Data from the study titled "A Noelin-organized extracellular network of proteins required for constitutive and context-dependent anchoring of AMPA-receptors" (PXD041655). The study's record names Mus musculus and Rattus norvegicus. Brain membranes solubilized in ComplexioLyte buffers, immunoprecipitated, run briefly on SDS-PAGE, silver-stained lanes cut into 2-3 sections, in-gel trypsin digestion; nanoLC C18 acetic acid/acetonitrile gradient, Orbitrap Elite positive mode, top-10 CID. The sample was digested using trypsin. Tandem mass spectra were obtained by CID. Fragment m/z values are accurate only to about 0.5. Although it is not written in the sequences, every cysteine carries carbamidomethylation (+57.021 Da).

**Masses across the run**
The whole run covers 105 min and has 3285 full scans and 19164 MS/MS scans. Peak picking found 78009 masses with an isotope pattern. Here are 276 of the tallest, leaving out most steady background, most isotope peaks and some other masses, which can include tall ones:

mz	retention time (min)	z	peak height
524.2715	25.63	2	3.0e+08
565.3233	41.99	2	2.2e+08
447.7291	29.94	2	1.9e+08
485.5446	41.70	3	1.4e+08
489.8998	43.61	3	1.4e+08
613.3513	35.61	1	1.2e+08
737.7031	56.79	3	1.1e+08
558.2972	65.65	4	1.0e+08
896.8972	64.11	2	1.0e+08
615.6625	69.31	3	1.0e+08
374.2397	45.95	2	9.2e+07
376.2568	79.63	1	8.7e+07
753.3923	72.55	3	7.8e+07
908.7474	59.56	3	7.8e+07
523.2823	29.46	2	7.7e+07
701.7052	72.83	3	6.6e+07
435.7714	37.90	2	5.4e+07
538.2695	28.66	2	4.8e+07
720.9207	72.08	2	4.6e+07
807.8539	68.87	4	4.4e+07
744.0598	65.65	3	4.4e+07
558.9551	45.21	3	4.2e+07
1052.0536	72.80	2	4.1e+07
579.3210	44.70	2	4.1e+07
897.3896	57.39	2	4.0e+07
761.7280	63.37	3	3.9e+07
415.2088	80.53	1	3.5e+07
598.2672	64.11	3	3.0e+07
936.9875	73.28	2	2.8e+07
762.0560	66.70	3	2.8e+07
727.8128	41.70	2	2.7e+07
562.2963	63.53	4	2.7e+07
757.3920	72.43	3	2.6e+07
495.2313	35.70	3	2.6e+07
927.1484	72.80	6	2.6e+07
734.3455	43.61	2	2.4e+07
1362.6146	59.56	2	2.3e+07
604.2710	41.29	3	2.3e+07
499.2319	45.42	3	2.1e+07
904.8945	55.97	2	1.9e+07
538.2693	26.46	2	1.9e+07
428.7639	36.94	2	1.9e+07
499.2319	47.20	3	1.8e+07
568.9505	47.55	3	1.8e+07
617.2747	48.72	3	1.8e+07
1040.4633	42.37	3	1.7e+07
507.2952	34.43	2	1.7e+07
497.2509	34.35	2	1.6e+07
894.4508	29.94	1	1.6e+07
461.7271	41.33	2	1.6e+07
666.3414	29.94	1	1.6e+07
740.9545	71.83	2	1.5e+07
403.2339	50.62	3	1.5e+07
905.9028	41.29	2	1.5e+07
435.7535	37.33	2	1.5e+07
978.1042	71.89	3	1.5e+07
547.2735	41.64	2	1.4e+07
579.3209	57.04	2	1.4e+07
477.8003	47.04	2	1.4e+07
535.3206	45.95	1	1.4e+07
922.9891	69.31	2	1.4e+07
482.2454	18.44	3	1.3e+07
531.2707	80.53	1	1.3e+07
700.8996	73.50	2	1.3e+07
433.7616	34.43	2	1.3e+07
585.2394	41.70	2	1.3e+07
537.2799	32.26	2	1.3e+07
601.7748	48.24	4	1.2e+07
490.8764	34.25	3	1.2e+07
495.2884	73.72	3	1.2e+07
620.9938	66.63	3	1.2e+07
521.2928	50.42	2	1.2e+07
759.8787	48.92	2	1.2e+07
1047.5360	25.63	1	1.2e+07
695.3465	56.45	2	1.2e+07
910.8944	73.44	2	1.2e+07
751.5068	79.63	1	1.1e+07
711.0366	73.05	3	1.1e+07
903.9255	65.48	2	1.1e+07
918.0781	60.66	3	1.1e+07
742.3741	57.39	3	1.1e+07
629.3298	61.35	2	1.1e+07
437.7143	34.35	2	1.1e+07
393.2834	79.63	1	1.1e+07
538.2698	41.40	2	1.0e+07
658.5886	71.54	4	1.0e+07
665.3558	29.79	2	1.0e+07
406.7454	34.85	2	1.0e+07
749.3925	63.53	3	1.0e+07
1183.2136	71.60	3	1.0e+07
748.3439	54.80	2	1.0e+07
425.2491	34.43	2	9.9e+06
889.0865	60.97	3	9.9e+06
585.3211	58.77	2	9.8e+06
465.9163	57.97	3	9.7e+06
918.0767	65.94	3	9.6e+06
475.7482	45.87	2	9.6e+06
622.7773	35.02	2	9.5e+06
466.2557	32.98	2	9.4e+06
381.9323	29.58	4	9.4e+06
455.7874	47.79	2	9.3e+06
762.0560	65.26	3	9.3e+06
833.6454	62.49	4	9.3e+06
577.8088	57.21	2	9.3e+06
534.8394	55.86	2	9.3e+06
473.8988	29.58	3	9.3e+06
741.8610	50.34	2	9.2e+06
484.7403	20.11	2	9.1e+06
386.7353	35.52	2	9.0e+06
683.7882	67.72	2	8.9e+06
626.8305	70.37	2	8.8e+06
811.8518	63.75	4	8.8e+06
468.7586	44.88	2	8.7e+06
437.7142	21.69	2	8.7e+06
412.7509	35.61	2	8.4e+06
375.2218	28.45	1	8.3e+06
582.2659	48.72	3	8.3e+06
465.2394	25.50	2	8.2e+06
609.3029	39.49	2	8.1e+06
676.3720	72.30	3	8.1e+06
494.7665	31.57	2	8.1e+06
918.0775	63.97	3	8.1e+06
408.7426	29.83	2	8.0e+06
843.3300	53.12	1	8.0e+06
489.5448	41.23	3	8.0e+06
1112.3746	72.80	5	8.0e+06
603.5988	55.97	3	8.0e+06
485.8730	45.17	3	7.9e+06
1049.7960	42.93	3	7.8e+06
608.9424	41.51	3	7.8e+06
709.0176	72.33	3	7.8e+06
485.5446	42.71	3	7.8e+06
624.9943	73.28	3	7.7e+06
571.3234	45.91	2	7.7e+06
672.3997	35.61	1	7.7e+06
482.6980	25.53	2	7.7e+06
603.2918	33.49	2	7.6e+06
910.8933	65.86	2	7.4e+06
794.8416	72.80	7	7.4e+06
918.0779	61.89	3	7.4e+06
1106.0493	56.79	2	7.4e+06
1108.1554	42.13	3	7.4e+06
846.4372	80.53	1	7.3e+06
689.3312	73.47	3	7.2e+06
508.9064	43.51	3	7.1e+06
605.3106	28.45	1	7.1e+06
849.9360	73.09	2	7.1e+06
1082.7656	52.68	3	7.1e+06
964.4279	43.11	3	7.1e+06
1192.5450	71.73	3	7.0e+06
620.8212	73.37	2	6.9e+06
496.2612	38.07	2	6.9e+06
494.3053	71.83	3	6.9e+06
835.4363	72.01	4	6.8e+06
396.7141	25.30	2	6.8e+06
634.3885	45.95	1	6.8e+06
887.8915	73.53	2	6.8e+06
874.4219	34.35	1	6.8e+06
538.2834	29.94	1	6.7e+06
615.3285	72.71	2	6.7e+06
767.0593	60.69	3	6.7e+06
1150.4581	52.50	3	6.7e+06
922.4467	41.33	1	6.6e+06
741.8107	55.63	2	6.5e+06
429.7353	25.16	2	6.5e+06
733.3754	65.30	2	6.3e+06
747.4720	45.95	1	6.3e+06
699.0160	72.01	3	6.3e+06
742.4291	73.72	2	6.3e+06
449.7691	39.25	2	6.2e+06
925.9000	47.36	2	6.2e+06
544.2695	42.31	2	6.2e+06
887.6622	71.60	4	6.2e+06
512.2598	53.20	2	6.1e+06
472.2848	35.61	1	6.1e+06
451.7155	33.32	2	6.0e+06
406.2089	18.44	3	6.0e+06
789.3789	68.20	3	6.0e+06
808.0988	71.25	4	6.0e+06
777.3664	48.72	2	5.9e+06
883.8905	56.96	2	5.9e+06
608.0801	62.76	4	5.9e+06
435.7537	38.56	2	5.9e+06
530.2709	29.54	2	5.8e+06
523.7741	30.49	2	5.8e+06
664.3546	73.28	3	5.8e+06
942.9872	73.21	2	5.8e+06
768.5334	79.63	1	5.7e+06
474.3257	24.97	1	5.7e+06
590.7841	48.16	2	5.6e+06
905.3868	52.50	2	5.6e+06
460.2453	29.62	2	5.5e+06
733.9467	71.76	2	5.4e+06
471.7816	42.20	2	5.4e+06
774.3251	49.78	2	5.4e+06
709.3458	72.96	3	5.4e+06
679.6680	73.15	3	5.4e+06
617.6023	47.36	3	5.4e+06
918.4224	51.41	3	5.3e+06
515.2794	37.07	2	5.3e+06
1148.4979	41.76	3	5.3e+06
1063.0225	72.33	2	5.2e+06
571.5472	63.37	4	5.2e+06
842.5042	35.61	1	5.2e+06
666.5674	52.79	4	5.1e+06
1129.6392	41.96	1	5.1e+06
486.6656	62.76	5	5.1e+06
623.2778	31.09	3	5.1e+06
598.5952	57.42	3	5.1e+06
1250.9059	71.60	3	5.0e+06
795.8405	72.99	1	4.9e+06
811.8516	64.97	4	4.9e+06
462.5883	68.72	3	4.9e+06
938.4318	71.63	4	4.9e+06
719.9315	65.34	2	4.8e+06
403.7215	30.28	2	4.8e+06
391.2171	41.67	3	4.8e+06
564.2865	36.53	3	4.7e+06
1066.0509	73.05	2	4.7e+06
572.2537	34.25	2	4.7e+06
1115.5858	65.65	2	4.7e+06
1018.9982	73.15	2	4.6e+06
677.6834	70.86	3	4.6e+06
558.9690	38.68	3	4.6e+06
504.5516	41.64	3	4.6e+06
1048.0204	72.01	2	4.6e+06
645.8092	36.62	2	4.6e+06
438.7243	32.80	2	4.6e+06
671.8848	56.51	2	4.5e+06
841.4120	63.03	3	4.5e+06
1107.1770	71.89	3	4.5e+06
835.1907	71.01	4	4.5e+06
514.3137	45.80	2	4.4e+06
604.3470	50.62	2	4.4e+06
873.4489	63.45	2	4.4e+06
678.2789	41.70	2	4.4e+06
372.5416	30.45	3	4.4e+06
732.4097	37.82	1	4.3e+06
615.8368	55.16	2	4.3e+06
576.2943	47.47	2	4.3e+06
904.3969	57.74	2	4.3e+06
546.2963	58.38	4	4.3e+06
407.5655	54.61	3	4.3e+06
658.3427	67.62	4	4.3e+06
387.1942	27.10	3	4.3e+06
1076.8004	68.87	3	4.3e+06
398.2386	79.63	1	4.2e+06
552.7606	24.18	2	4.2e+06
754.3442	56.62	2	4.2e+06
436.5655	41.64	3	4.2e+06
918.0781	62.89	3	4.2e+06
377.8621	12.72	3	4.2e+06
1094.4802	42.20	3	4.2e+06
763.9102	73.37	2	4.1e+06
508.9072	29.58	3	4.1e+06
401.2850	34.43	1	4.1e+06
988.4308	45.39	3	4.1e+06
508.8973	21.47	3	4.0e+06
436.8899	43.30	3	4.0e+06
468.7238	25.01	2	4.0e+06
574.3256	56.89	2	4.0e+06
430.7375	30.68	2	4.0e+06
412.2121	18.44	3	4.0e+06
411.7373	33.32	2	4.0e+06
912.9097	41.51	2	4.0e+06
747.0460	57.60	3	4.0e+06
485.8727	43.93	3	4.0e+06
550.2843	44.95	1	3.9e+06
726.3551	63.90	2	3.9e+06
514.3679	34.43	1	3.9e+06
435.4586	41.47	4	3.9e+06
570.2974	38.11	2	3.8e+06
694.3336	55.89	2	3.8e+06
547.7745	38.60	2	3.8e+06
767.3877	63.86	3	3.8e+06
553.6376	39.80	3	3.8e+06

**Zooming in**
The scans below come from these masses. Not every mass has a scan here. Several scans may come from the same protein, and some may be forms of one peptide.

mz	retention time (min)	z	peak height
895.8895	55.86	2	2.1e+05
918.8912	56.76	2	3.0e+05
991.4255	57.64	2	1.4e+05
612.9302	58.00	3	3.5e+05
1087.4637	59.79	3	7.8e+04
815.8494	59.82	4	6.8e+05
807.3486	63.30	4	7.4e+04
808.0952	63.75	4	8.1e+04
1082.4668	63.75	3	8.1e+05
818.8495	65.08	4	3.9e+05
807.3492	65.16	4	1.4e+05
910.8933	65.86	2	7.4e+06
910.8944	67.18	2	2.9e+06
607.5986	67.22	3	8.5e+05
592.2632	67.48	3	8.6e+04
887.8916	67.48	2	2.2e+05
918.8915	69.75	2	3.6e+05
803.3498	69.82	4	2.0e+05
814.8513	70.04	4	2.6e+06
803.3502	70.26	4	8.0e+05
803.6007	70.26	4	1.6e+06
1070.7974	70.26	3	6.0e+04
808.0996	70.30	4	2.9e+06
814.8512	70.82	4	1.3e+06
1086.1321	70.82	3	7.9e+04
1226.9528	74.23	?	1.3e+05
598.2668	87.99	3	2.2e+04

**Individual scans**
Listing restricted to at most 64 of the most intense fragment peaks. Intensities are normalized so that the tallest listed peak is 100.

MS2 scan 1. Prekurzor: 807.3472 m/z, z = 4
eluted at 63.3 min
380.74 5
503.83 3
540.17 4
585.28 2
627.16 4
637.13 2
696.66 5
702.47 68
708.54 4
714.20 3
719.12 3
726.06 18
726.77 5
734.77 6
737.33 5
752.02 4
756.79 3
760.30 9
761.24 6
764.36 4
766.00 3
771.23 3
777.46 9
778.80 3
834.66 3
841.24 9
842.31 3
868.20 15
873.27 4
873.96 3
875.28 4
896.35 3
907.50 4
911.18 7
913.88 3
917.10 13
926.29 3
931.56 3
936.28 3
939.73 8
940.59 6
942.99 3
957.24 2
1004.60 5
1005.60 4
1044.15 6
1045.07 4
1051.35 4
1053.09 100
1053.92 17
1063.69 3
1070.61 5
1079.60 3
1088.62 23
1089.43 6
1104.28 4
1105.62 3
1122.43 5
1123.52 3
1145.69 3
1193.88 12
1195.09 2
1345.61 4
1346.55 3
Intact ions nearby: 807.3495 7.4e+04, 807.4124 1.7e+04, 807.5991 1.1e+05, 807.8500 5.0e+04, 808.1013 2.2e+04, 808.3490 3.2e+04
Interpreted peaks: y4+ at 540.17, y6+ at 760.30, y7+ at 875.28, y17++ at 1053.09, y17+++ at 702.47, y18++ at 1088.62, y20++ at 1193.88, y22+++ at 868.20, y23+++ at 917.10, b7+ at 841.24, b9+ at 1051.35, b10+ at 1122.43, y18+++ or b6+ at 726.06, y6+ M+1 at 761.24, b7+ M+1 at 842.31, b10+ M+1 at 1123.52
Matches: {"FGSWM(+15.99)TDPLAPEGD(-18.01)NRVWYMDGYHNNR": "80%"}

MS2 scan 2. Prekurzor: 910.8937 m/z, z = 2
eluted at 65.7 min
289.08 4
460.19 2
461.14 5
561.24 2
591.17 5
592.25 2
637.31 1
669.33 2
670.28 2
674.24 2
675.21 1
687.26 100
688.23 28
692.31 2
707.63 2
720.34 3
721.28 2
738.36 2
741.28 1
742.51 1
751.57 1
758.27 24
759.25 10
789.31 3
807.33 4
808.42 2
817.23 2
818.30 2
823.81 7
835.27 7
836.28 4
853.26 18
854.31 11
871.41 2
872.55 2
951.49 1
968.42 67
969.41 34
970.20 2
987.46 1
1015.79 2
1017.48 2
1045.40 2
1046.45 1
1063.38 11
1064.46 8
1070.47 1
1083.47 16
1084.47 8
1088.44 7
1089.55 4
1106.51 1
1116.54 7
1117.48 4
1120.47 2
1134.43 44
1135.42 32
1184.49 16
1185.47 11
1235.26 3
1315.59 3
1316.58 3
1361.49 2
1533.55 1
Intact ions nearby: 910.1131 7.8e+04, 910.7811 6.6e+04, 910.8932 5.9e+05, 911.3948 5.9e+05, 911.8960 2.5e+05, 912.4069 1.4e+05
Interpreted peaks: y2+ at 289.08, y4+ at 461.14, y6+ at 687.26, y7+ at 758.27, y8+ at 871.41, y9+ at 968.42, y10+ at 1083.47, y11+ at 1184.49, y12+ at 1315.59, b7+ at 853.26, b9+ at 1063.38, b10+ at 1134.43, y6-H2O+ at 669.33, b6-H2O+ at 720.34, b7-H2O+ at 835.27, b9-H2O+ at 1045.40, b10-H2O+ at 1116.54, y6+ M+1 at 688.23, b6-H2O+ M+1 at 721.28, y7+ M+1 at 759.25, y9+ M+1 at 969.41, b9-H2O+ M+1 at 1046.45, b9+ M+1 at 1064.46, y10+ M+1 at 1084.47, b10-H2O+ M+1 at 1117.48, b10+ M+1 at 1135.42, y11+ M+1 at 1185.47, y12+ M+1 at 1316.58
Matches: {"FGS(+27.99)WMTDPLAPEGDNR": "60%", "(+27.99)-FGSWMTDPLAPEGDNR": "25%"}

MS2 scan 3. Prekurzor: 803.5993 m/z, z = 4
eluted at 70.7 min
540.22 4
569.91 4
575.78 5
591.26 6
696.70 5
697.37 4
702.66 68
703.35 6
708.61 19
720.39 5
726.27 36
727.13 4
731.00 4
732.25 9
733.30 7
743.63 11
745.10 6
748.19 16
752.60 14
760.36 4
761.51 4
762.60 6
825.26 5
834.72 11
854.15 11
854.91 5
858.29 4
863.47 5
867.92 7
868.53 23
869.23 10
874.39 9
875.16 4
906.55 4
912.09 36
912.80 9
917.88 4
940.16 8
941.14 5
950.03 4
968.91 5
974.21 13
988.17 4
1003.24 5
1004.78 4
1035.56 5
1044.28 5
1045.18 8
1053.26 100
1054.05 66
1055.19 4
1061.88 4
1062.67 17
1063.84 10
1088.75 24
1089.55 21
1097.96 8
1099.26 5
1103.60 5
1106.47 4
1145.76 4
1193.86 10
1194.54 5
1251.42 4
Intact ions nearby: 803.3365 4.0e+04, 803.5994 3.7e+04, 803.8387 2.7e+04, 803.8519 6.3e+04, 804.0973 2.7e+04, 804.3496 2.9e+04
Interpreted peaks: none
Matches: no peptide assigned

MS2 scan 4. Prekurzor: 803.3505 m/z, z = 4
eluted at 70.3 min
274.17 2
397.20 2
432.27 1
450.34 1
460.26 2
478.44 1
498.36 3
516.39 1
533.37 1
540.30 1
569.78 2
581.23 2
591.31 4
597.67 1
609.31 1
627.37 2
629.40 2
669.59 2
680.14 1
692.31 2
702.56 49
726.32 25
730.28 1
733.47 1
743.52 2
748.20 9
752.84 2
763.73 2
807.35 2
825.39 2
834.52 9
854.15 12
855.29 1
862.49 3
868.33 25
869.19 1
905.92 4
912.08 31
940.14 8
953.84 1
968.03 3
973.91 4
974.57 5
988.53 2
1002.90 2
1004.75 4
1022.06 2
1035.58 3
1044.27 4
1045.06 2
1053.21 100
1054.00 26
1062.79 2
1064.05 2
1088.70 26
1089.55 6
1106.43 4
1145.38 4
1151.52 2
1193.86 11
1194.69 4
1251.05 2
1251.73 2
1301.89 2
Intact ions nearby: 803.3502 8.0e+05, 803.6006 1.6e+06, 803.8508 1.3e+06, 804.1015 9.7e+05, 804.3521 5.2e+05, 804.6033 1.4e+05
Interpreted peaks: y8+ at 988.53, y13++ at 854.15, y15++ at 940.14, y16++ at 1004.75, y17++ at 1053.21, y17+++ at 702.56, y18++ at 1088.70, y18+++ at 726.32, y19++ at 1145.38, y20++ at 1193.86, y21++ at 1251.05, y21+++ at 834.52, y22++ at 1301.89, y22+++ at 868.33, y24+++ at 973.91, b7+ at 825.39, b9+ at 1035.58, b10+ at 1106.43, b4-H2O+ at 460.26, b5-H2O+ at 591.31, b6-H2O+ at 692.31
Matches: {"FGSWMTDPLAPEGDNRVWYMD(-18.01)GYHNNR": "80%"}

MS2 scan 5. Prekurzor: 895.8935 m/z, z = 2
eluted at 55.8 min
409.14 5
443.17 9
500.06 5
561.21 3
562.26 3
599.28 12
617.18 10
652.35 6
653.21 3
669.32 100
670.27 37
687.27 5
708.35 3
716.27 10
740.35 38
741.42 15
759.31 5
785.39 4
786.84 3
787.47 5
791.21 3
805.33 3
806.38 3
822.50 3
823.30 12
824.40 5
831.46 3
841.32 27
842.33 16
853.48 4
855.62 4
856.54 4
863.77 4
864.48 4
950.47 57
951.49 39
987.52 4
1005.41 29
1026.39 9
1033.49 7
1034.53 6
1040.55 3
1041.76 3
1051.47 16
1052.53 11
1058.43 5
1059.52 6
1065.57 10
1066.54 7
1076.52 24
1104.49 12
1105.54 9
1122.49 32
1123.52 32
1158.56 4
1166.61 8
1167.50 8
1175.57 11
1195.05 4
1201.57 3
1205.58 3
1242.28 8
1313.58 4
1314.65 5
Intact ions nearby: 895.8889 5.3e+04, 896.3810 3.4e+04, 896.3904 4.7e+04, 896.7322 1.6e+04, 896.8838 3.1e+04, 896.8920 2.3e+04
Interpreted peaks: y4+ at 443.17, y6+ at 669.32, y7+ at 740.35, y8+ at 853.48, y9+ at 950.47, y10+ at 1065.57, y11+ at 1166.61, y12+ at 1313.58, y15++ at 822.50, b7+ at 841.32, b9+ at 1051.47, b10+ at 1122.49, y6-NH3+ at 652.35, b6-H2O+ at 708.35, b7-H2O+ at 823.30, b9-H2O+ at 1033.49, b10-H2O+ at 1104.49, b11-H2O+ at 1201.57, y6-NH3+ M+1 at 653.21, y6+ M+1 at 670.27, y7+ M+1 at 741.42, b7-H2O+ M+1 at 824.40, b7+ M+1 at 842.33, y9+ M+1 at 951.49, b9+ M+1 at 1052.53, y10+ M+1 at 1066.54, b10-H2O+ M+1 at 1105.54, y11+ M+1 at 1167.50
Matches: {"FGSWM(+15.99)TDPLAPEGD(-18.01)NR": "80%", "FGSWM(+15.99)TDPLAPE(-18.01)GDNR": "5%"}

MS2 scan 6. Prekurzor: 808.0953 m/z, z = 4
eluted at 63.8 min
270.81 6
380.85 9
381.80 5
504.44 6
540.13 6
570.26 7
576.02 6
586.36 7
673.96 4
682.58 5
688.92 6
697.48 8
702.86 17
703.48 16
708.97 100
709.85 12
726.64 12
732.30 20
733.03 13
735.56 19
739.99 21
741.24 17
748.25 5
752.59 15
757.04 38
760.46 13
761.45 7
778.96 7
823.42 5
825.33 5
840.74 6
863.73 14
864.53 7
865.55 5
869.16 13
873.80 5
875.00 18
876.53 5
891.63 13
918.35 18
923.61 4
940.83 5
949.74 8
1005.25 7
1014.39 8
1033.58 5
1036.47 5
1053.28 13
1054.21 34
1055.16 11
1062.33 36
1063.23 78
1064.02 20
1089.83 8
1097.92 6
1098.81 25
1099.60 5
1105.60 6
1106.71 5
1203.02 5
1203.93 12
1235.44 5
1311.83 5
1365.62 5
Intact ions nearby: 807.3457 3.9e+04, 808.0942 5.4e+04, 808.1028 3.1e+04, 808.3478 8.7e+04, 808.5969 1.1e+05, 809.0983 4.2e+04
Interpreted peaks: y4+ at 540.13, y6+ at 760.46, y6++ at 380.85, y13++ at 863.73, y17++ at 1062.33, y17+++ at 708.97, y18++ at 1097.92, y18+++ at 732.30, y20++ at 1203.02, y23+++ at 918.35, b7+ at 825.33, b14++ at 752.59, b21++ at 1235.44, y17-H2O++ at 1053.28, y6+ M+1 at 761.45
Matches: {"FGSWMTDPLAPEGDN(+0.98)RVWYMDGYHNNR": "70%"}

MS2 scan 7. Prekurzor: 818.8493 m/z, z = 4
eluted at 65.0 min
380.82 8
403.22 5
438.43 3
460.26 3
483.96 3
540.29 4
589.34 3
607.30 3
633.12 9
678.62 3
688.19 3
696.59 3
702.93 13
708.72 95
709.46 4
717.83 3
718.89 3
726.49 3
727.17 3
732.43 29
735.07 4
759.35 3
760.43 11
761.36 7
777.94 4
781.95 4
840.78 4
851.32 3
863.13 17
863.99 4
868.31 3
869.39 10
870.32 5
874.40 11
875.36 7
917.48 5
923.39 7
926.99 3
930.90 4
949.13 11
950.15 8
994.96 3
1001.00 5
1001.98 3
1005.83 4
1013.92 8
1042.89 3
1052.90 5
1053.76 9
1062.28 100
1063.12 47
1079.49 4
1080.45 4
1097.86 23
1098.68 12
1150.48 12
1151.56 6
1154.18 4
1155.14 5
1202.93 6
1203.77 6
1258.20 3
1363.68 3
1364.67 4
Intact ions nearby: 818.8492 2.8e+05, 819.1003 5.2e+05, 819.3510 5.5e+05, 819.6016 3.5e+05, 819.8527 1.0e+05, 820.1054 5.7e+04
Interpreted peaks: none
Matches: not identified

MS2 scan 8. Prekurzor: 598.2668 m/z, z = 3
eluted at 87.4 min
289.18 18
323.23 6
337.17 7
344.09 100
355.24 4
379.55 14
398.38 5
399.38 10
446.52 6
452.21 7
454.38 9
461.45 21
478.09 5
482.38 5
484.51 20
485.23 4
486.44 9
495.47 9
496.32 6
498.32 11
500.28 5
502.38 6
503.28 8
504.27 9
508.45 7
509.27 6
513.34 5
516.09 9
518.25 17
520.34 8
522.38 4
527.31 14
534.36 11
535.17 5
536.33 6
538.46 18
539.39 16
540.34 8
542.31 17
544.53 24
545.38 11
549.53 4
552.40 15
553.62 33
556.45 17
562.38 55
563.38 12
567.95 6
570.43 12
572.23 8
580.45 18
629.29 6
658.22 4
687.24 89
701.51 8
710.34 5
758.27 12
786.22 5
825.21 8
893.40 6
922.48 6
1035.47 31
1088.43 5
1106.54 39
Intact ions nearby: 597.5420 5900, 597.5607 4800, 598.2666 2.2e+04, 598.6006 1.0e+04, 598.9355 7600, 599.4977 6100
Interpreted peaks: y2+ at 289.18, y6+ at 687.24, y6++ at 344.09, y7+ at 758.27, y10++ at 542.31, b4+ at 478.09, b6+ at 710.34, b7+ at 825.21, b8+ at 922.48, b9+ at 1035.47, b9++ at 518.25, b10+ at 1106.54, b10++ at 553.62, y5-H2O+ at 572.23, y4+ or b8++ at 461.45
Matches: {"FGSWMTDPLAPEGDNR": "99%"}

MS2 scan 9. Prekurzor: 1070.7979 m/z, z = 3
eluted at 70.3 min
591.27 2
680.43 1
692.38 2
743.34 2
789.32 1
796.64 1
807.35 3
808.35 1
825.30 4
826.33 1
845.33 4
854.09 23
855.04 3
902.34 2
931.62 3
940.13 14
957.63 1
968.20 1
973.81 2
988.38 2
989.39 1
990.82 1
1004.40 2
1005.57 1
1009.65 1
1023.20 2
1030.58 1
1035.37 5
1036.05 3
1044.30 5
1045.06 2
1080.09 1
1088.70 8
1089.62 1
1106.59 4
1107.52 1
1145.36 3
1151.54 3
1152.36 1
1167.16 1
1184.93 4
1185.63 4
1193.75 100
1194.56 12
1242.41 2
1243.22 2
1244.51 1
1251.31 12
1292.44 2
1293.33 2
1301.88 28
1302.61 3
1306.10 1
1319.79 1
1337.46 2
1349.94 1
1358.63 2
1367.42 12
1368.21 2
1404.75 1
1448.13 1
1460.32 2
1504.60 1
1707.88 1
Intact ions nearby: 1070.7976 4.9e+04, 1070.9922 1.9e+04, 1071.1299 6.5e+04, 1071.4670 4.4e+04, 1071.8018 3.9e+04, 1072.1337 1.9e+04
Compared with scan 8, the neutral mass is about 1417.59 Da heavier. Shared peaks include that scan's b7+, b9+ and b10+. Moved by the same mass, divided by the ion's charge: that scan's y10++ to 1251.31 (y21++ here).
Interpreted peaks: y9+ at 1151.54, y10+ at 1337.46, y13++ at 854.09, y15++ at 940.13, y16++ at 1004.40, y18++ at 1088.70, y19++ at 1145.36, y20++ at 1193.75, y21++ at 1251.31, y22++ at 1301.88, y23++ at 1367.42, b7+ at 825.30, b9+ at 1035.37, b10+ at 1106.59, b5-H2O+ at 591.27, b7-H2O+ at 807.35, b11-H2O+ at 1185.63, b7-H2O+ M+1 at 808.35, b7+ M+1 at 826.33, b10+ M+1 at 1107.52, y9+ M+1 at 1152.36
Matches: {"FGSWMTDPLAPEGDNRVWYMD(-18.01)GYHNNR": "85%"}

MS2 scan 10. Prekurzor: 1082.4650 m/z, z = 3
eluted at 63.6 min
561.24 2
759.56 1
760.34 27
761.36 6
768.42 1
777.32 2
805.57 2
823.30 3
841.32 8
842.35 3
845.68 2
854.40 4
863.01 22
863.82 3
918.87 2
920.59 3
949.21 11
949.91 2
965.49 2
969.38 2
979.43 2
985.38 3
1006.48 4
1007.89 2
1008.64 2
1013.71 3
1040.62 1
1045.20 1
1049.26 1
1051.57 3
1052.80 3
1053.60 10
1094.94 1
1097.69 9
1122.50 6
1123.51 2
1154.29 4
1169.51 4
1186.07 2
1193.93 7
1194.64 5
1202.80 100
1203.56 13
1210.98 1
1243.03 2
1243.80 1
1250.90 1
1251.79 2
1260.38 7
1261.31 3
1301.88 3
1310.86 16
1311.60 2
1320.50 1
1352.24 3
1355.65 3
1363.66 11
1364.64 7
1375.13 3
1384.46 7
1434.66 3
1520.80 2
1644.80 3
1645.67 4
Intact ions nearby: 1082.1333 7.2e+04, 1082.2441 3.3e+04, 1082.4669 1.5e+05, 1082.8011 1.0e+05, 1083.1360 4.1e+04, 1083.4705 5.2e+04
Interpreted peaks: y6+ at 760.34, y8+ at 1006.48, y9+ at 1169.51, y10+ at 1355.65, y13++ at 863.01, y14++ at 920.59, y15++ at 949.21, y18++ at 1097.69, y19++ at 1154.29, y20++ at 1202.80, y22++ at 1310.86, b7+ at 841.32, b9+ at 1051.57, b10+ at 1122.50, y23-H2O++ at 1375.13, b7-H2O+ at 823.30, y6+ M+1 at 761.36, b7+ M+1 at 842.35, b10+ M+1 at 1123.51
Matches: {"FGSWM(+15.99)TDPLAPEGDNRVWYMDGYHNNR picked at isotope +1": "60%", "FGSWM(+15.99)TDPLAPEGDN(+0.98)RVWYMDGYHNNR": "25%"}

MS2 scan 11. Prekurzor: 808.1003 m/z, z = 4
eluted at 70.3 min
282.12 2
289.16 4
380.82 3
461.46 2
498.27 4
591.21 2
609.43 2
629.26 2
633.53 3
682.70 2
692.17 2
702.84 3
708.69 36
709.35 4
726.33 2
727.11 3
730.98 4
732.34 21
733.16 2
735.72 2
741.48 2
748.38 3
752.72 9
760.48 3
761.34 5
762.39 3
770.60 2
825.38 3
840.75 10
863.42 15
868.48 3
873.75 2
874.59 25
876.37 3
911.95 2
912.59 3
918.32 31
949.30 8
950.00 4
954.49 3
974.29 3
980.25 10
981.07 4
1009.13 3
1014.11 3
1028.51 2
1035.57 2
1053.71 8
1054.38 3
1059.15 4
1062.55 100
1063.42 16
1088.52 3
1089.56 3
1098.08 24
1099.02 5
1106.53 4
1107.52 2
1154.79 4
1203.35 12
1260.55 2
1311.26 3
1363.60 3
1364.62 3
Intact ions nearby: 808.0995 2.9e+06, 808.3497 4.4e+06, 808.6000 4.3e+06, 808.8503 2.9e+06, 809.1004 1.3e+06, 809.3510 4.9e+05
Relative to scan 9, this peptide measures about 19.00 Da heavier. Recurring here: scan 9's b7+, b9+ and b10+. Shifted by that mass, divided by the ion's charge: scan 9's y13++ to 863.42, y15++ to 949.30, y16++ to 1014.11, y18++ to 1098.08, y19++ to 1154.79.
Interpreted peaks: y2+ at 289.16, y6+ at 761.34, y7+ at 876.37, y13++ at 863.42, y15++ at 949.30, y16++ at 1014.11, y17++ at 1062.55, y17+++ at 708.69, y18++ at 1098.08, y18+++ at 732.34, y19++ at 1154.79, y21+++ at 840.75, y22++ at 1311.26, y22+++ at 874.59, y23+++ at 918.32, y24+++ at 980.25, b7+ at 825.38, b9+ at 1035.57, b10+ at 1106.53, b14++ at 752.72, b5-H2O+ at 591.21, b10-H2O+ at 1088.52, y20++ or b11+ at 1203.35, y6+ M+1 at 762.39, b10+ M+1 at 1107.52
Matches: {"FGSWMTDPLAPEGDNRVWYMDGYHN(+0.98)NR": "65%", "FGSWMTDPLAPEGDNRVWYMDGYHNN(+0.98)R": "20%", "FGSWMTDPLAPEGDN(+0.98)RVWYMDGYHNNR": "5%"}

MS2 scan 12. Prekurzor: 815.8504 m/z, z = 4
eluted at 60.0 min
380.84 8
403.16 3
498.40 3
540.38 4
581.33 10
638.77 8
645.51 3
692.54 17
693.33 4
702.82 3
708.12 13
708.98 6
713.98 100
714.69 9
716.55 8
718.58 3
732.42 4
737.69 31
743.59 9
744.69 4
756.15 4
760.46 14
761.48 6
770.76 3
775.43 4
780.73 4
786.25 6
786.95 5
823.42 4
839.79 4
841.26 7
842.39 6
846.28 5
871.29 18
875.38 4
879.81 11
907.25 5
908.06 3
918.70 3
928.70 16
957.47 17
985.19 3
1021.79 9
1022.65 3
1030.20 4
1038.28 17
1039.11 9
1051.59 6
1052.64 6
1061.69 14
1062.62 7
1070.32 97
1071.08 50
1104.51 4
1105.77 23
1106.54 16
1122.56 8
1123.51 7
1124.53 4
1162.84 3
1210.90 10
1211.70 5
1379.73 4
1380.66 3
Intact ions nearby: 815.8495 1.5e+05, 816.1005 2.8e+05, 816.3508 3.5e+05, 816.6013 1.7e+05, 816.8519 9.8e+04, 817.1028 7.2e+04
Interpreted peaks: y3+ at 403.16, y4+ at 540.38, y6+ at 760.46, y6++ at 380.84, y7+ at 875.38, y13++ at 871.29, y13+++ at 581.33, y16++ at 1021.79, y17++ at 1070.32, y17+++ at 713.98, y18++ at 1105.77, y18+++ at 737.69, y20++ at 1210.90, y22+++ at 879.81, b7+ at 841.26, b9+ at 1051.59, b10+ at 1122.56, b18++ at 1038.28, b10-H2O+ at 1104.51, y14++ or y23+++ at 928.70, y6+ M+1 at 761.48, b10+ M+1 at 1123.51
Matches: {"FGSWM(+15.99)TDPLAPEGDNRVWYM(+15.99)DGYHNNR": "98%"}

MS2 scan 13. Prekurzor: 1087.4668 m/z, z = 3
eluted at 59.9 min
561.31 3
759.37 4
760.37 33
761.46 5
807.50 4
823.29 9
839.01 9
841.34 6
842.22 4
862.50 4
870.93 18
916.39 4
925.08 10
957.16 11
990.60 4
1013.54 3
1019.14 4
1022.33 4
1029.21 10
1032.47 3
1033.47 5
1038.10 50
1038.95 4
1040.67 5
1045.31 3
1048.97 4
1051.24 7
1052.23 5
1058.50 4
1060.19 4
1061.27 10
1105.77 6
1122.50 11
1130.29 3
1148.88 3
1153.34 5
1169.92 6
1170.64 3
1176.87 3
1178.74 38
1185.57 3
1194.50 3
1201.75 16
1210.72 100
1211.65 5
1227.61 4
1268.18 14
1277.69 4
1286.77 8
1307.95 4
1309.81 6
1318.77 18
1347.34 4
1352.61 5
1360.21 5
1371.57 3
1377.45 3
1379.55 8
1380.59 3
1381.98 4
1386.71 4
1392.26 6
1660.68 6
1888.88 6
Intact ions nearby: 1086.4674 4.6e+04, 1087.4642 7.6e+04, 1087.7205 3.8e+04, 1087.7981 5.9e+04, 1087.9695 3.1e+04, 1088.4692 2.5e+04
Same neutral mass as scan 12, at another charge and at about the same time. Recurring here: that scan's b7+, b10+, y6+, y13++, y18++ and y20++.
Interpreted peaks: y6+ at 760.37, y8+ at 1022.33, y9+ at 1185.57, y10+ at 1371.57, y13++ at 870.93, y15++ at 957.16, y18++ at 1105.77, y20++ at 1210.72, y21++ at 1268.18, y22++ at 1318.77, y23++ at 1392.26, b7+ at 841.34, b10+ at 1122.50, y20-H2O++ at 1201.75, b7-H2O+ at 823.29, b9-H2O+ at 1033.47, y17-H2O++ or y17-NH3++ at 1061.27, y6+ M+1 at 761.46, b7+ M+1 at 842.22
Matches: {"FGSWM(+15.99)TDPLAPEGDNRVWYM(+15.99)DGYHNNR": "90%"}

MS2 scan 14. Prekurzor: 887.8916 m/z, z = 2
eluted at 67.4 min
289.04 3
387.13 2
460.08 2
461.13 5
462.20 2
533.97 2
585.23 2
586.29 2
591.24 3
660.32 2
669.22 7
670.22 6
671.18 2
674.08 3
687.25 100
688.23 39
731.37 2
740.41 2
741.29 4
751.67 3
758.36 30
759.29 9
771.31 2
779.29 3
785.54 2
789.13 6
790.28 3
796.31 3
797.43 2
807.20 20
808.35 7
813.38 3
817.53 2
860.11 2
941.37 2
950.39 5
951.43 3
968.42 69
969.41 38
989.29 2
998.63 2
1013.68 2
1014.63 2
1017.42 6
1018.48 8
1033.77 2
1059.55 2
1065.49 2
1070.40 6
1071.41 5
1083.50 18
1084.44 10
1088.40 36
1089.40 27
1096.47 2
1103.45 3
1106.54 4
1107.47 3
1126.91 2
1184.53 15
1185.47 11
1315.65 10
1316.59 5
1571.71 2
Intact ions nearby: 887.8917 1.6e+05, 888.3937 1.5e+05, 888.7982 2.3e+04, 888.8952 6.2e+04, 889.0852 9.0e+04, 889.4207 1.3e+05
Relative to scan 8, this peptide measures about 18.01 Da lighter. The peaks in common include that scan's y2+, y6+ and y7+. Moved by the same mass: scan 8's b4+ to 460.08, b7+ to 807.20, b9+ to 1017.42, b10+ to 1088.40.
Interpreted peaks: y2+ at 289.04, y4+ at 461.13, y6+ at 687.25, y7+ at 758.36, y9+ at 968.42, y10+ at 1083.50, y11+ at 1184.53, y12+ at 1315.65, b4+ at 460.08, b5+ at 591.24, b7+ at 807.20, b9+ at 1017.42, b10+ at 1088.40, y3-NH3+ at 387.13, y6-H2O+ at 669.22, y7-NH3+ at 741.29, y9-H2O+ at 950.39, y10-H2O+ at 1065.49, b6-H2O+ at 674.08, b7-H2O+ at 789.13, b10-H2O+ at 1070.40, a7+ at 779.29, y4+ M+1 at 462.20, y6+ M+1 at 688.23, y7+ M+1 at 759.29, b7+ M+1 at 808.35, y9+ M+1 at 969.41, b10-H2O+ M+1 at 1071.41, y10+ M+1 at 1084.44, b10+ M+1 at 1089.40, y12+ M+1 at 1316.59
Matches: {"FGS(-18.01)WMTDPLAPEGDNR": "85%"}

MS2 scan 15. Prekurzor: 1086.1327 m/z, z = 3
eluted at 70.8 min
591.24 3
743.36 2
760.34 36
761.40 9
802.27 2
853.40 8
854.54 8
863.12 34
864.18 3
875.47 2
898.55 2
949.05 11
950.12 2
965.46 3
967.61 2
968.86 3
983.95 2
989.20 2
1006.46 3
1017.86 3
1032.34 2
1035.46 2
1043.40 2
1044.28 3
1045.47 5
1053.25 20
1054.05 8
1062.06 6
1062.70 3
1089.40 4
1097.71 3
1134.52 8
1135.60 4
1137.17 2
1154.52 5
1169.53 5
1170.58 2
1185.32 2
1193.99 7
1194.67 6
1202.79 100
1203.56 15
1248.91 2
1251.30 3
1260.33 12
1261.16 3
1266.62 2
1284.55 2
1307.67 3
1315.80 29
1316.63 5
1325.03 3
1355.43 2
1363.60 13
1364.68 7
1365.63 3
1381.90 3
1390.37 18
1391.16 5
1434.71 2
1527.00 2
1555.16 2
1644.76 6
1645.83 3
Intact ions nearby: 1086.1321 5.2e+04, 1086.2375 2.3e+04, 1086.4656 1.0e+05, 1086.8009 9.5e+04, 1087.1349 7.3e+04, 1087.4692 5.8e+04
Interpreted peaks: y6+ at 760.34, y7+ at 875.47, y8+ at 1006.46, y9+ at 1169.53, y13++ at 863.12, y15++ at 949.05, y17++ at 1062.06, y18++ at 1097.71, y20++ at 1202.79, y21++ at 1260.33, y23++ at 1390.37, b7+ at 853.40, b10+ at 1134.52, y6-NH3+ at 743.36, y17-H2O++ at 1053.25, y22-H2O++ at 1315.80, b5-H2O+ at 591.24, b9-H2O+ at 1045.47, y6+ M+1 at 761.40, b10+ M+1 at 1135.60, y9+ M+1 at 1170.58
Matches: {"FGSWMT(+27.99)DPLAPEGDNRVWYMDGYHNNR": "85%"}

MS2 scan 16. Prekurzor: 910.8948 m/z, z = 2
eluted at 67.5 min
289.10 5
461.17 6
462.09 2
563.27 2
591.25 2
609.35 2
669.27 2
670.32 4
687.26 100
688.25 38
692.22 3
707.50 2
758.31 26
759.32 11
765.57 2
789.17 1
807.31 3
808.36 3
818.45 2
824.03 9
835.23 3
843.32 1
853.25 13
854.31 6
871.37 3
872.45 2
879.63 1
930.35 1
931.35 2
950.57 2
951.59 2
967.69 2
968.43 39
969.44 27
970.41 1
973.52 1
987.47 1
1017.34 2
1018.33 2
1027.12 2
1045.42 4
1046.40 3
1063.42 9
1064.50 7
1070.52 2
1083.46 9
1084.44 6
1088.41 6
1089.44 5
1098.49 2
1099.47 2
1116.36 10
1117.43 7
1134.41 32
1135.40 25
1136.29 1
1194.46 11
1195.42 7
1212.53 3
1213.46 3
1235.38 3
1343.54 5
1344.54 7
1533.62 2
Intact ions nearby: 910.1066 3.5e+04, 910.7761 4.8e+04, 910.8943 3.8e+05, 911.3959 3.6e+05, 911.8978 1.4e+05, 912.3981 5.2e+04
Compared with scan 8, this peptide measures about 28.00 Da heavier. The peaks in common include that scan's y2+, y6+ and y7+. Shifted by that mass: scan 8's b7+ to 853.25, b9+ to 1063.42, b10+ to 1134.41.
Interpreted peaks: y2+ at 289.10, y4+ at 461.17, y6+ at 687.26, y7+ at 758.31, y8+ at 871.37, y9+ at 968.43, y10+ at 1083.46, y11+ at 1212.53, y12+ at 1343.54, b5+ at 609.35, b7+ at 853.25, b9+ at 1063.42, b10+ at 1134.41, y6-NH3+ at 670.32, y11-H2O+ at 1194.46, b5-H2O+ at 591.25, b7-H2O+ at 835.23, b9-H2O+ at 1045.42, b10-H2O+ at 1116.36, y4+ M+1 at 462.09, y6+ M+1 at 688.25, y7+ M+1 at 759.32, y9+ M+1 at 969.44, y10+ M+1 at 1084.44, b10+ M+1 at 1135.40
Matches: {"FGSWMT(+27.99)DPLAPEGDNR": "90%"}

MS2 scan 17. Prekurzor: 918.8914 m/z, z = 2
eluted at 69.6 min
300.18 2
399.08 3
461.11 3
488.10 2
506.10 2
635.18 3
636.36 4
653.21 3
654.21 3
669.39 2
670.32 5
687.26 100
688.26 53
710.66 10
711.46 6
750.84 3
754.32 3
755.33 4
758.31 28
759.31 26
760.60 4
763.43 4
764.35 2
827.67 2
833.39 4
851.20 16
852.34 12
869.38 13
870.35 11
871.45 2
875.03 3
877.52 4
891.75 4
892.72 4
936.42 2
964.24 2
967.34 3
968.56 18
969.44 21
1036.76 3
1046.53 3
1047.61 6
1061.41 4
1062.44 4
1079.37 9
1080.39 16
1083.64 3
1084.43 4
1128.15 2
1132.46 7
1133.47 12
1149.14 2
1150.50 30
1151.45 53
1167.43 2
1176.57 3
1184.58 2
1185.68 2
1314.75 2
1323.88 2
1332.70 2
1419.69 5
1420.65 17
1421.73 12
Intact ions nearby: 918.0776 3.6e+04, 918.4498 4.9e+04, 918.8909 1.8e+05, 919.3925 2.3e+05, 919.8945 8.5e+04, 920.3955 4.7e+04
Relative to scan 16, the neutral mass is about 15.99 Da heavier. Shared peaks include scan 16's y4+, y6+, y7+, y9+ and y10+. Moved by the same mass: that scan's b7+ to 869.38, b9+ to 1079.37, b10+ to 1150.50.
Interpreted peaks: y4+ at 461.11, y6+ at 687.26, y7+ at 758.31, y9+ at 968.56, y10+ at 1083.64, y11+ at 1184.58, b4+ at 506.10, b5+ at 653.21, b6+ at 754.32, b7+ at 869.38, b9+ at 1079.37, b10+ at 1150.50, y6-H2O+ at 669.39, y6-NH3+ at 670.32, b4-H2O+ at 488.10, b5-H2O+ at 635.18, b7-H2O+ at 851.20, b9-H2O+ at 1061.41, b10-H2O+ at 1132.46, y6+ M+1 at 688.26
Matches: {"FGS(+27.99)WM(+15.99)TDPLAPEGDNR": "50%", "(+27.99)-FGSWM(+15.99)TDPLAPEGDNR": "35%"}

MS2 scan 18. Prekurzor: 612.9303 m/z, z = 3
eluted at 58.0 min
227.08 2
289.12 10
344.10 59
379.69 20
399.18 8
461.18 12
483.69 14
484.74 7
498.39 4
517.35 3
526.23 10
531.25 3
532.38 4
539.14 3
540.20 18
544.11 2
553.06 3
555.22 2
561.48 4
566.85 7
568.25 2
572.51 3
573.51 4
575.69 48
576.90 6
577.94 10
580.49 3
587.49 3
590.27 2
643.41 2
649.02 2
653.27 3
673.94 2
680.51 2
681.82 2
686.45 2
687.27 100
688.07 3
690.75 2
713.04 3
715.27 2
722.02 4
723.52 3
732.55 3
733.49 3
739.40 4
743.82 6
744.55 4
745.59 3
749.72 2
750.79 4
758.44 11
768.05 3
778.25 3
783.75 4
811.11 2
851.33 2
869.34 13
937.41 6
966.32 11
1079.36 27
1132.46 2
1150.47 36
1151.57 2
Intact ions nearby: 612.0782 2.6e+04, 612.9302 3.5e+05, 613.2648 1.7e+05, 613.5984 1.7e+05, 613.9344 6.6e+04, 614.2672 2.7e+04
Compared with scan 16, the neutral mass is about 15.99 Da heavier. The peaks in common include that scan's y2+, y4+, y6+ and y7+. Moved by the same mass: scan 16's b7+ to 869.34, b9+ to 1079.36, b10+ to 1150.47.
Interpreted peaks: y2+ at 289.12, y4+ at 461.18, y5+ at 590.27, y6+ at 687.27, y6++ at 344.10, y7+ at 758.44, y7++ at 379.69, b5+ at 653.27, b7+ at 869.34, b8+ at 966.32, b8++ at 483.69, b9+ at 1079.36, b9++ at 540.20, b10+ at 1150.47, b10++ at 575.69, b7-H2O+ at 851.33, b10-H2O+ at 1132.46, y6+ M+1 at 688.07, b10+ M+1 at 1151.57
Matches: {"(+27.99)-FGSWM(+15.99)TDPLAPEGDNR": "70%", "FGS(+27.99)WM(+15.99)TDPLAPEGDNR": "10%"}

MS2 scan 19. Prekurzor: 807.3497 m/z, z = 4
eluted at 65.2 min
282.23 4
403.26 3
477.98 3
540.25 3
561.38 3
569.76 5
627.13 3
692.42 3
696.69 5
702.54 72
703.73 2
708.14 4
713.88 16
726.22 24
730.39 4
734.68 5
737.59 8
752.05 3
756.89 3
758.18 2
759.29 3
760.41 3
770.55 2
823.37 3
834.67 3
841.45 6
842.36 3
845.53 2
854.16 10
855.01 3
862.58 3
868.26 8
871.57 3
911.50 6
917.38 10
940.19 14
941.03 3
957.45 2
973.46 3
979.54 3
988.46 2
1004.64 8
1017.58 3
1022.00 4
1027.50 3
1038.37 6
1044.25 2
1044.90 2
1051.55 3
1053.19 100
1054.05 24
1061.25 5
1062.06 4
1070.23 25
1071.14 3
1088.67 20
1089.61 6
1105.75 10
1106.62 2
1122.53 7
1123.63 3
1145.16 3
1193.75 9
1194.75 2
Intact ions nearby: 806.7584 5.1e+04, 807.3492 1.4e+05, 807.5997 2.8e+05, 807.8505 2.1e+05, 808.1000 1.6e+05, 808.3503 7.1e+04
Relative to scan 9, the neutral mass is about 16.00 Da heavier. Shared peaks include that scan's y13++, y15++, y16++, y18++, y19++ and y20++. Shifted by that mass: that scan's b7+ to 841.45, b9+ to 1051.55, b10+ to 1122.53.
Interpreted peaks: y3+ at 403.26, y4+ at 540.25, y6+ at 760.41, y8+ at 988.46, y13++ at 854.16, y15++ at 940.19, y16++ at 1004.64, y17++ at 1053.19, y17+++ at 702.54, y18++ at 1088.67, y19++ at 1145.16, y20++ at 1193.75, y22+++ at 868.26, y23+++ at 917.38, b7+ at 841.45, b9+ at 1051.55, b10+ at 1122.53, b7-H2O+ at 823.37, b6+ or y18+++ at 726.22, b7+ M+1 at 842.36, b10+ M+1 at 1123.63
Matches: {"FGSWM(+15.99)TDPLAPEGDNRVWYMD(-18.01)GYHNNR": "80%"}

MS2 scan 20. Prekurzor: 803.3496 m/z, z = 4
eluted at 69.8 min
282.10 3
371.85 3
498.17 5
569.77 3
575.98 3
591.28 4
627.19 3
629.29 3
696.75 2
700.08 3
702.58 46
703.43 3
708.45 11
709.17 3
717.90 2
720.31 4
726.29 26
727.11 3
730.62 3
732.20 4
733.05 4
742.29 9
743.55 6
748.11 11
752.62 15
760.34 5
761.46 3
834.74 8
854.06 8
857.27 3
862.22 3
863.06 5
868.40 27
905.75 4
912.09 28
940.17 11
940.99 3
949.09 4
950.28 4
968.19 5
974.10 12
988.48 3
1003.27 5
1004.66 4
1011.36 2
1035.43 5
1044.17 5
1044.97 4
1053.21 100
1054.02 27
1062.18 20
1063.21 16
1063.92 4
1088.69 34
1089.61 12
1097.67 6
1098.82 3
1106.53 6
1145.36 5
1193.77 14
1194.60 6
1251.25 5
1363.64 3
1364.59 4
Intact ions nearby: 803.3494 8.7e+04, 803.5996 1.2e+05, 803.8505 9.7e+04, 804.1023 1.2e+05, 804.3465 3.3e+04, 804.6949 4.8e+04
Same neutral mass as scan 9, at another charge. Shared peaks include that scan's b9+, b10+, y13++, y15++, y16++, y18++, y20++ and y21++.
Interpreted peaks: y6+ at 760.34, y7+ at 857.27, y8+ at 988.48, y13++ at 854.06, y15++ at 940.17, y16++ at 1004.66, y17++ at 1053.21, y17+++ at 702.58, y18++ at 1088.69, y18+++ at 726.29, y20++ at 1193.77, y21++ at 1251.25, y22+++ at 868.40, y24+++ at 974.10, b9+ at 1035.43, b10+ at 1106.53, b14++ at 752.62, y6-H2O+ at 742.29, b5-H2O+ at 591.28
Matches: {"FGSWMTDPLAPEGDNRVWYMD(-18.01)GYHNNR": "75%", "FGSWMTDPLAPEGD(-18.01)NRVWYMDGYHNNR": "5%"}

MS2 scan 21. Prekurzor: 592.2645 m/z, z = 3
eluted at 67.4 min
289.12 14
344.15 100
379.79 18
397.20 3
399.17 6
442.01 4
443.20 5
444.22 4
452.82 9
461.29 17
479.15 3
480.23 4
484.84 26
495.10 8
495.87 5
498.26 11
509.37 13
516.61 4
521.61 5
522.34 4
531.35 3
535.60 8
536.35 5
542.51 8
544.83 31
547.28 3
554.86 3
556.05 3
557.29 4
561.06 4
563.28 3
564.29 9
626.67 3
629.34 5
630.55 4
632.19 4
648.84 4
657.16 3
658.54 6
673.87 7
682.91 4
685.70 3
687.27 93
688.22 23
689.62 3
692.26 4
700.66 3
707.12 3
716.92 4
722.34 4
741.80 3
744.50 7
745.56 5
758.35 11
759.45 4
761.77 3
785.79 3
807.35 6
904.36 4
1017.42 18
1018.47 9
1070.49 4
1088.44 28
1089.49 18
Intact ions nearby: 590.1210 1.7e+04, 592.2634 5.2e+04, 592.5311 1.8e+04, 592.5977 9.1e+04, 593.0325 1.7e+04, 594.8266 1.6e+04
The same neutral mass as scan 14, in a different charge state and at about the same time. Recurring here: that scan's b7+, b9+, b10+, y2+, y4+, y6+ and y7+.
Interpreted peaks: y2+ at 289.12, y4+ at 461.29, y6+ at 687.27, y6++ at 344.15, y7+ at 758.35, y7++ at 379.79, y9++ at 484.84, y10++ at 542.51, y14++ at 785.79, b6+ at 692.26, b7+ at 807.35, b8+ at 904.36, b8++ at 452.82, b9+ at 1017.42, b9++ at 509.37, b10+ at 1088.44, b10++ at 544.83, y4-H2O+ at 443.20, b10-H2O+ at 1070.49, y6+ M+1 at 688.22, y7+ M+1 at 759.45, b9+ M+1 at 1018.47, b10+ M+1 at 1089.49
Matches: {"FGS(-18.01)WMTDPLAPEGDNR": "65%", "FGSWMT(-18.01)DPLAPEGDNR": "20%"}

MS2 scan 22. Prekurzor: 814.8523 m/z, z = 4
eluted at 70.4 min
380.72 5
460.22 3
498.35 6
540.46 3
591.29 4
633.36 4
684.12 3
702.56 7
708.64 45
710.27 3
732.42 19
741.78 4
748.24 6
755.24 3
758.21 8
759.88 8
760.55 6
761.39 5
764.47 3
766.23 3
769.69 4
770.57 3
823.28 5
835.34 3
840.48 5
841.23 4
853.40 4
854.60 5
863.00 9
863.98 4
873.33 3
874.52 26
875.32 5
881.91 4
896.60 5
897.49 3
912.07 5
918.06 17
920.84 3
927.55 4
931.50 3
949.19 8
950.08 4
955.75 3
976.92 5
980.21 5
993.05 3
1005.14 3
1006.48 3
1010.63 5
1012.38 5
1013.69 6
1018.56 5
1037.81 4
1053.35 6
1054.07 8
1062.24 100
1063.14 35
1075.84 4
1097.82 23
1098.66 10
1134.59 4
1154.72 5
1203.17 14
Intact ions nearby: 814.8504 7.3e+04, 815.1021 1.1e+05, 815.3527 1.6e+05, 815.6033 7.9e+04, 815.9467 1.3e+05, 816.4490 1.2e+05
Same neutral mass as scan 15, in a different charge state and at about the same time. Shared peaks include scan 15's y13++, y17++ and y18++.
Interpreted peaks: y13++ at 863.00, y17++ at 1062.24, y18++ at 1097.82, b14-H2O++ or b14-NH3++ at 758.21
Matches: {"FGSWMT(+27.99)DPLAPEGDNRVWYMDGYHNNR": "55%", "FGS(+27.99)WMTDPLAPEGDNRVWYMDGYHNNR": "10%", "(+27.99)-FGSWMTDPLAPEGDNRVWYMDGYHNNR": "5%"}

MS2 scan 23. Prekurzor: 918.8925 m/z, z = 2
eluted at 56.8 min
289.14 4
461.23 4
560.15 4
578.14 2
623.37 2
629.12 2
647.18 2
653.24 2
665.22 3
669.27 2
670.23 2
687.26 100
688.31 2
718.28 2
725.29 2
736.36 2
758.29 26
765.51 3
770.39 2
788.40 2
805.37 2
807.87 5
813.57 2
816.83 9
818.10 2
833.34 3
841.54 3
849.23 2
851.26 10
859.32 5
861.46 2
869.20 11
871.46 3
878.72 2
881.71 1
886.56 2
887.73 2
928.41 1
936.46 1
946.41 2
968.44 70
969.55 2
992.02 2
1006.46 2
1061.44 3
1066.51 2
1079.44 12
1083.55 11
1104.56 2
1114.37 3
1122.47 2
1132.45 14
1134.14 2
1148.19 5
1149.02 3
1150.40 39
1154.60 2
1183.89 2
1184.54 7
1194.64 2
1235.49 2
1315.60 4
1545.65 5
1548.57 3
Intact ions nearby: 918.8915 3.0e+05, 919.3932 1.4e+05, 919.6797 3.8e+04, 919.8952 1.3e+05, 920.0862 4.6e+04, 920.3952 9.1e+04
Interpreted peaks: none
Matches: no peptide assigned

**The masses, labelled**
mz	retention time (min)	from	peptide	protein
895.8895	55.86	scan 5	FGSWM(+15.99)TDPLAPEGD(-18.01)NR (site uncertain)	Olfm1
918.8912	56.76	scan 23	unlabelled	-
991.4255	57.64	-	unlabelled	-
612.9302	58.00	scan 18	(+27.99)-FGSWM(+15.99)TDPLAPEGDNR (site uncertain)	Olfm1
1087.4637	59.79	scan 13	FGSWM(+15.99)TDPLAPEGDNRVWYM(+15.99)DGYHNNR	Olfm1
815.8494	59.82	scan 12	FGSWM(+15.99)TDPLAPEGDNRVWYM(+15.99)DGYHNNR	Olfm1
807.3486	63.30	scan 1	FGSWM(+15.99)TDPLAPEGD(-18.01)NRVWYMDGYHNNR (uncertain)	Olfm1, if the peptide is right
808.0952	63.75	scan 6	FGSWMTDPLAPEGDN(+0.98)RVWYMDGYHNNR (uncertain)	Olfm1, if the peptide is right
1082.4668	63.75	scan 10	FGSWM(+15.99)TDPLAPEGDNRVWYMDGYHNNR picked at isotope +1 (modification uncertain)	Olfm1
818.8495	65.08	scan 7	unlabelled	-
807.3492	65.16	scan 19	FGSWM(+15.99)TDPLAPEGDNRVWYMD(-18.01)GYHNNR (uncertain)	Olfm1, if the peptide is right
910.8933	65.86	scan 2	FGS(+27.99)WMTDPLAPEGDNR (site uncertain)	Olfm1
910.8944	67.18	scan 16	FGSWMT(+27.99)DPLAPEGDNR	Olfm1
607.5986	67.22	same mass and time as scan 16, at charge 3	FGSWMT(+27.99)DPLAPEGDNR	Olfm1
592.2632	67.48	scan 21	FGS(-18.01)WMTDPLAPEGDNR (site uncertain)	Olfm1
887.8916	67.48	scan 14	FGS(-18.01)WMTDPLAPEGDNR	Olfm1
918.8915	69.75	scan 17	FGS(+27.99)WM(+15.99)TDPLAPEGDNR (site uncertain)	Olfm1
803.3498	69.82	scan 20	FGSWMTDPLAPEGDNRVWYMD(-18.01)GYHNNR (uncertain)	Olfm1, if the peptide is right
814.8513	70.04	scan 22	FGSWMT(+27.99)DPLAPEGDNRVWYMDGYHNNR (uncertain)	Olfm1, if the peptide is right
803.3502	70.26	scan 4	FGSWMTDPLAPEGDNRVWYMD(-18.01)GYHNNR (uncertain)	Olfm1, if the peptide is right
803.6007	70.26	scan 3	unlabelled	-
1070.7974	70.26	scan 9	FGSWMTDPLAPEGDNRVWYMD(-18.01)GYHNNR	Olfm1
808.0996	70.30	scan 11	FGSWMTDPLAPEGDNRVWYMDGYHN(+0.98)NR (site uncertain)	Olfm1
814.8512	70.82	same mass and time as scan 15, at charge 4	FGSWMT(+27.99)DPLAPEGDNRVWYMDGYHNNR	Olfm1
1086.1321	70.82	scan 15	FGSWMT(+27.99)DPLAPEGDNRVWYMDGYHNNR	Olfm1
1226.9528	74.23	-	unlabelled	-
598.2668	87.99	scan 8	FGSWMTDPLAPEGDNR	Olfm1

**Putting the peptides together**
- Scans 2, 5, 8, 9, 10, 11, 12, 13, 14, 15, 16, 17, 18 and 21: 2 peptides of Noelin (Olfm1, O88998). These scans cover residues 246-272 of its 485 residues. Scans 1, 4, 6, 19, 20 and 22 may belong here too.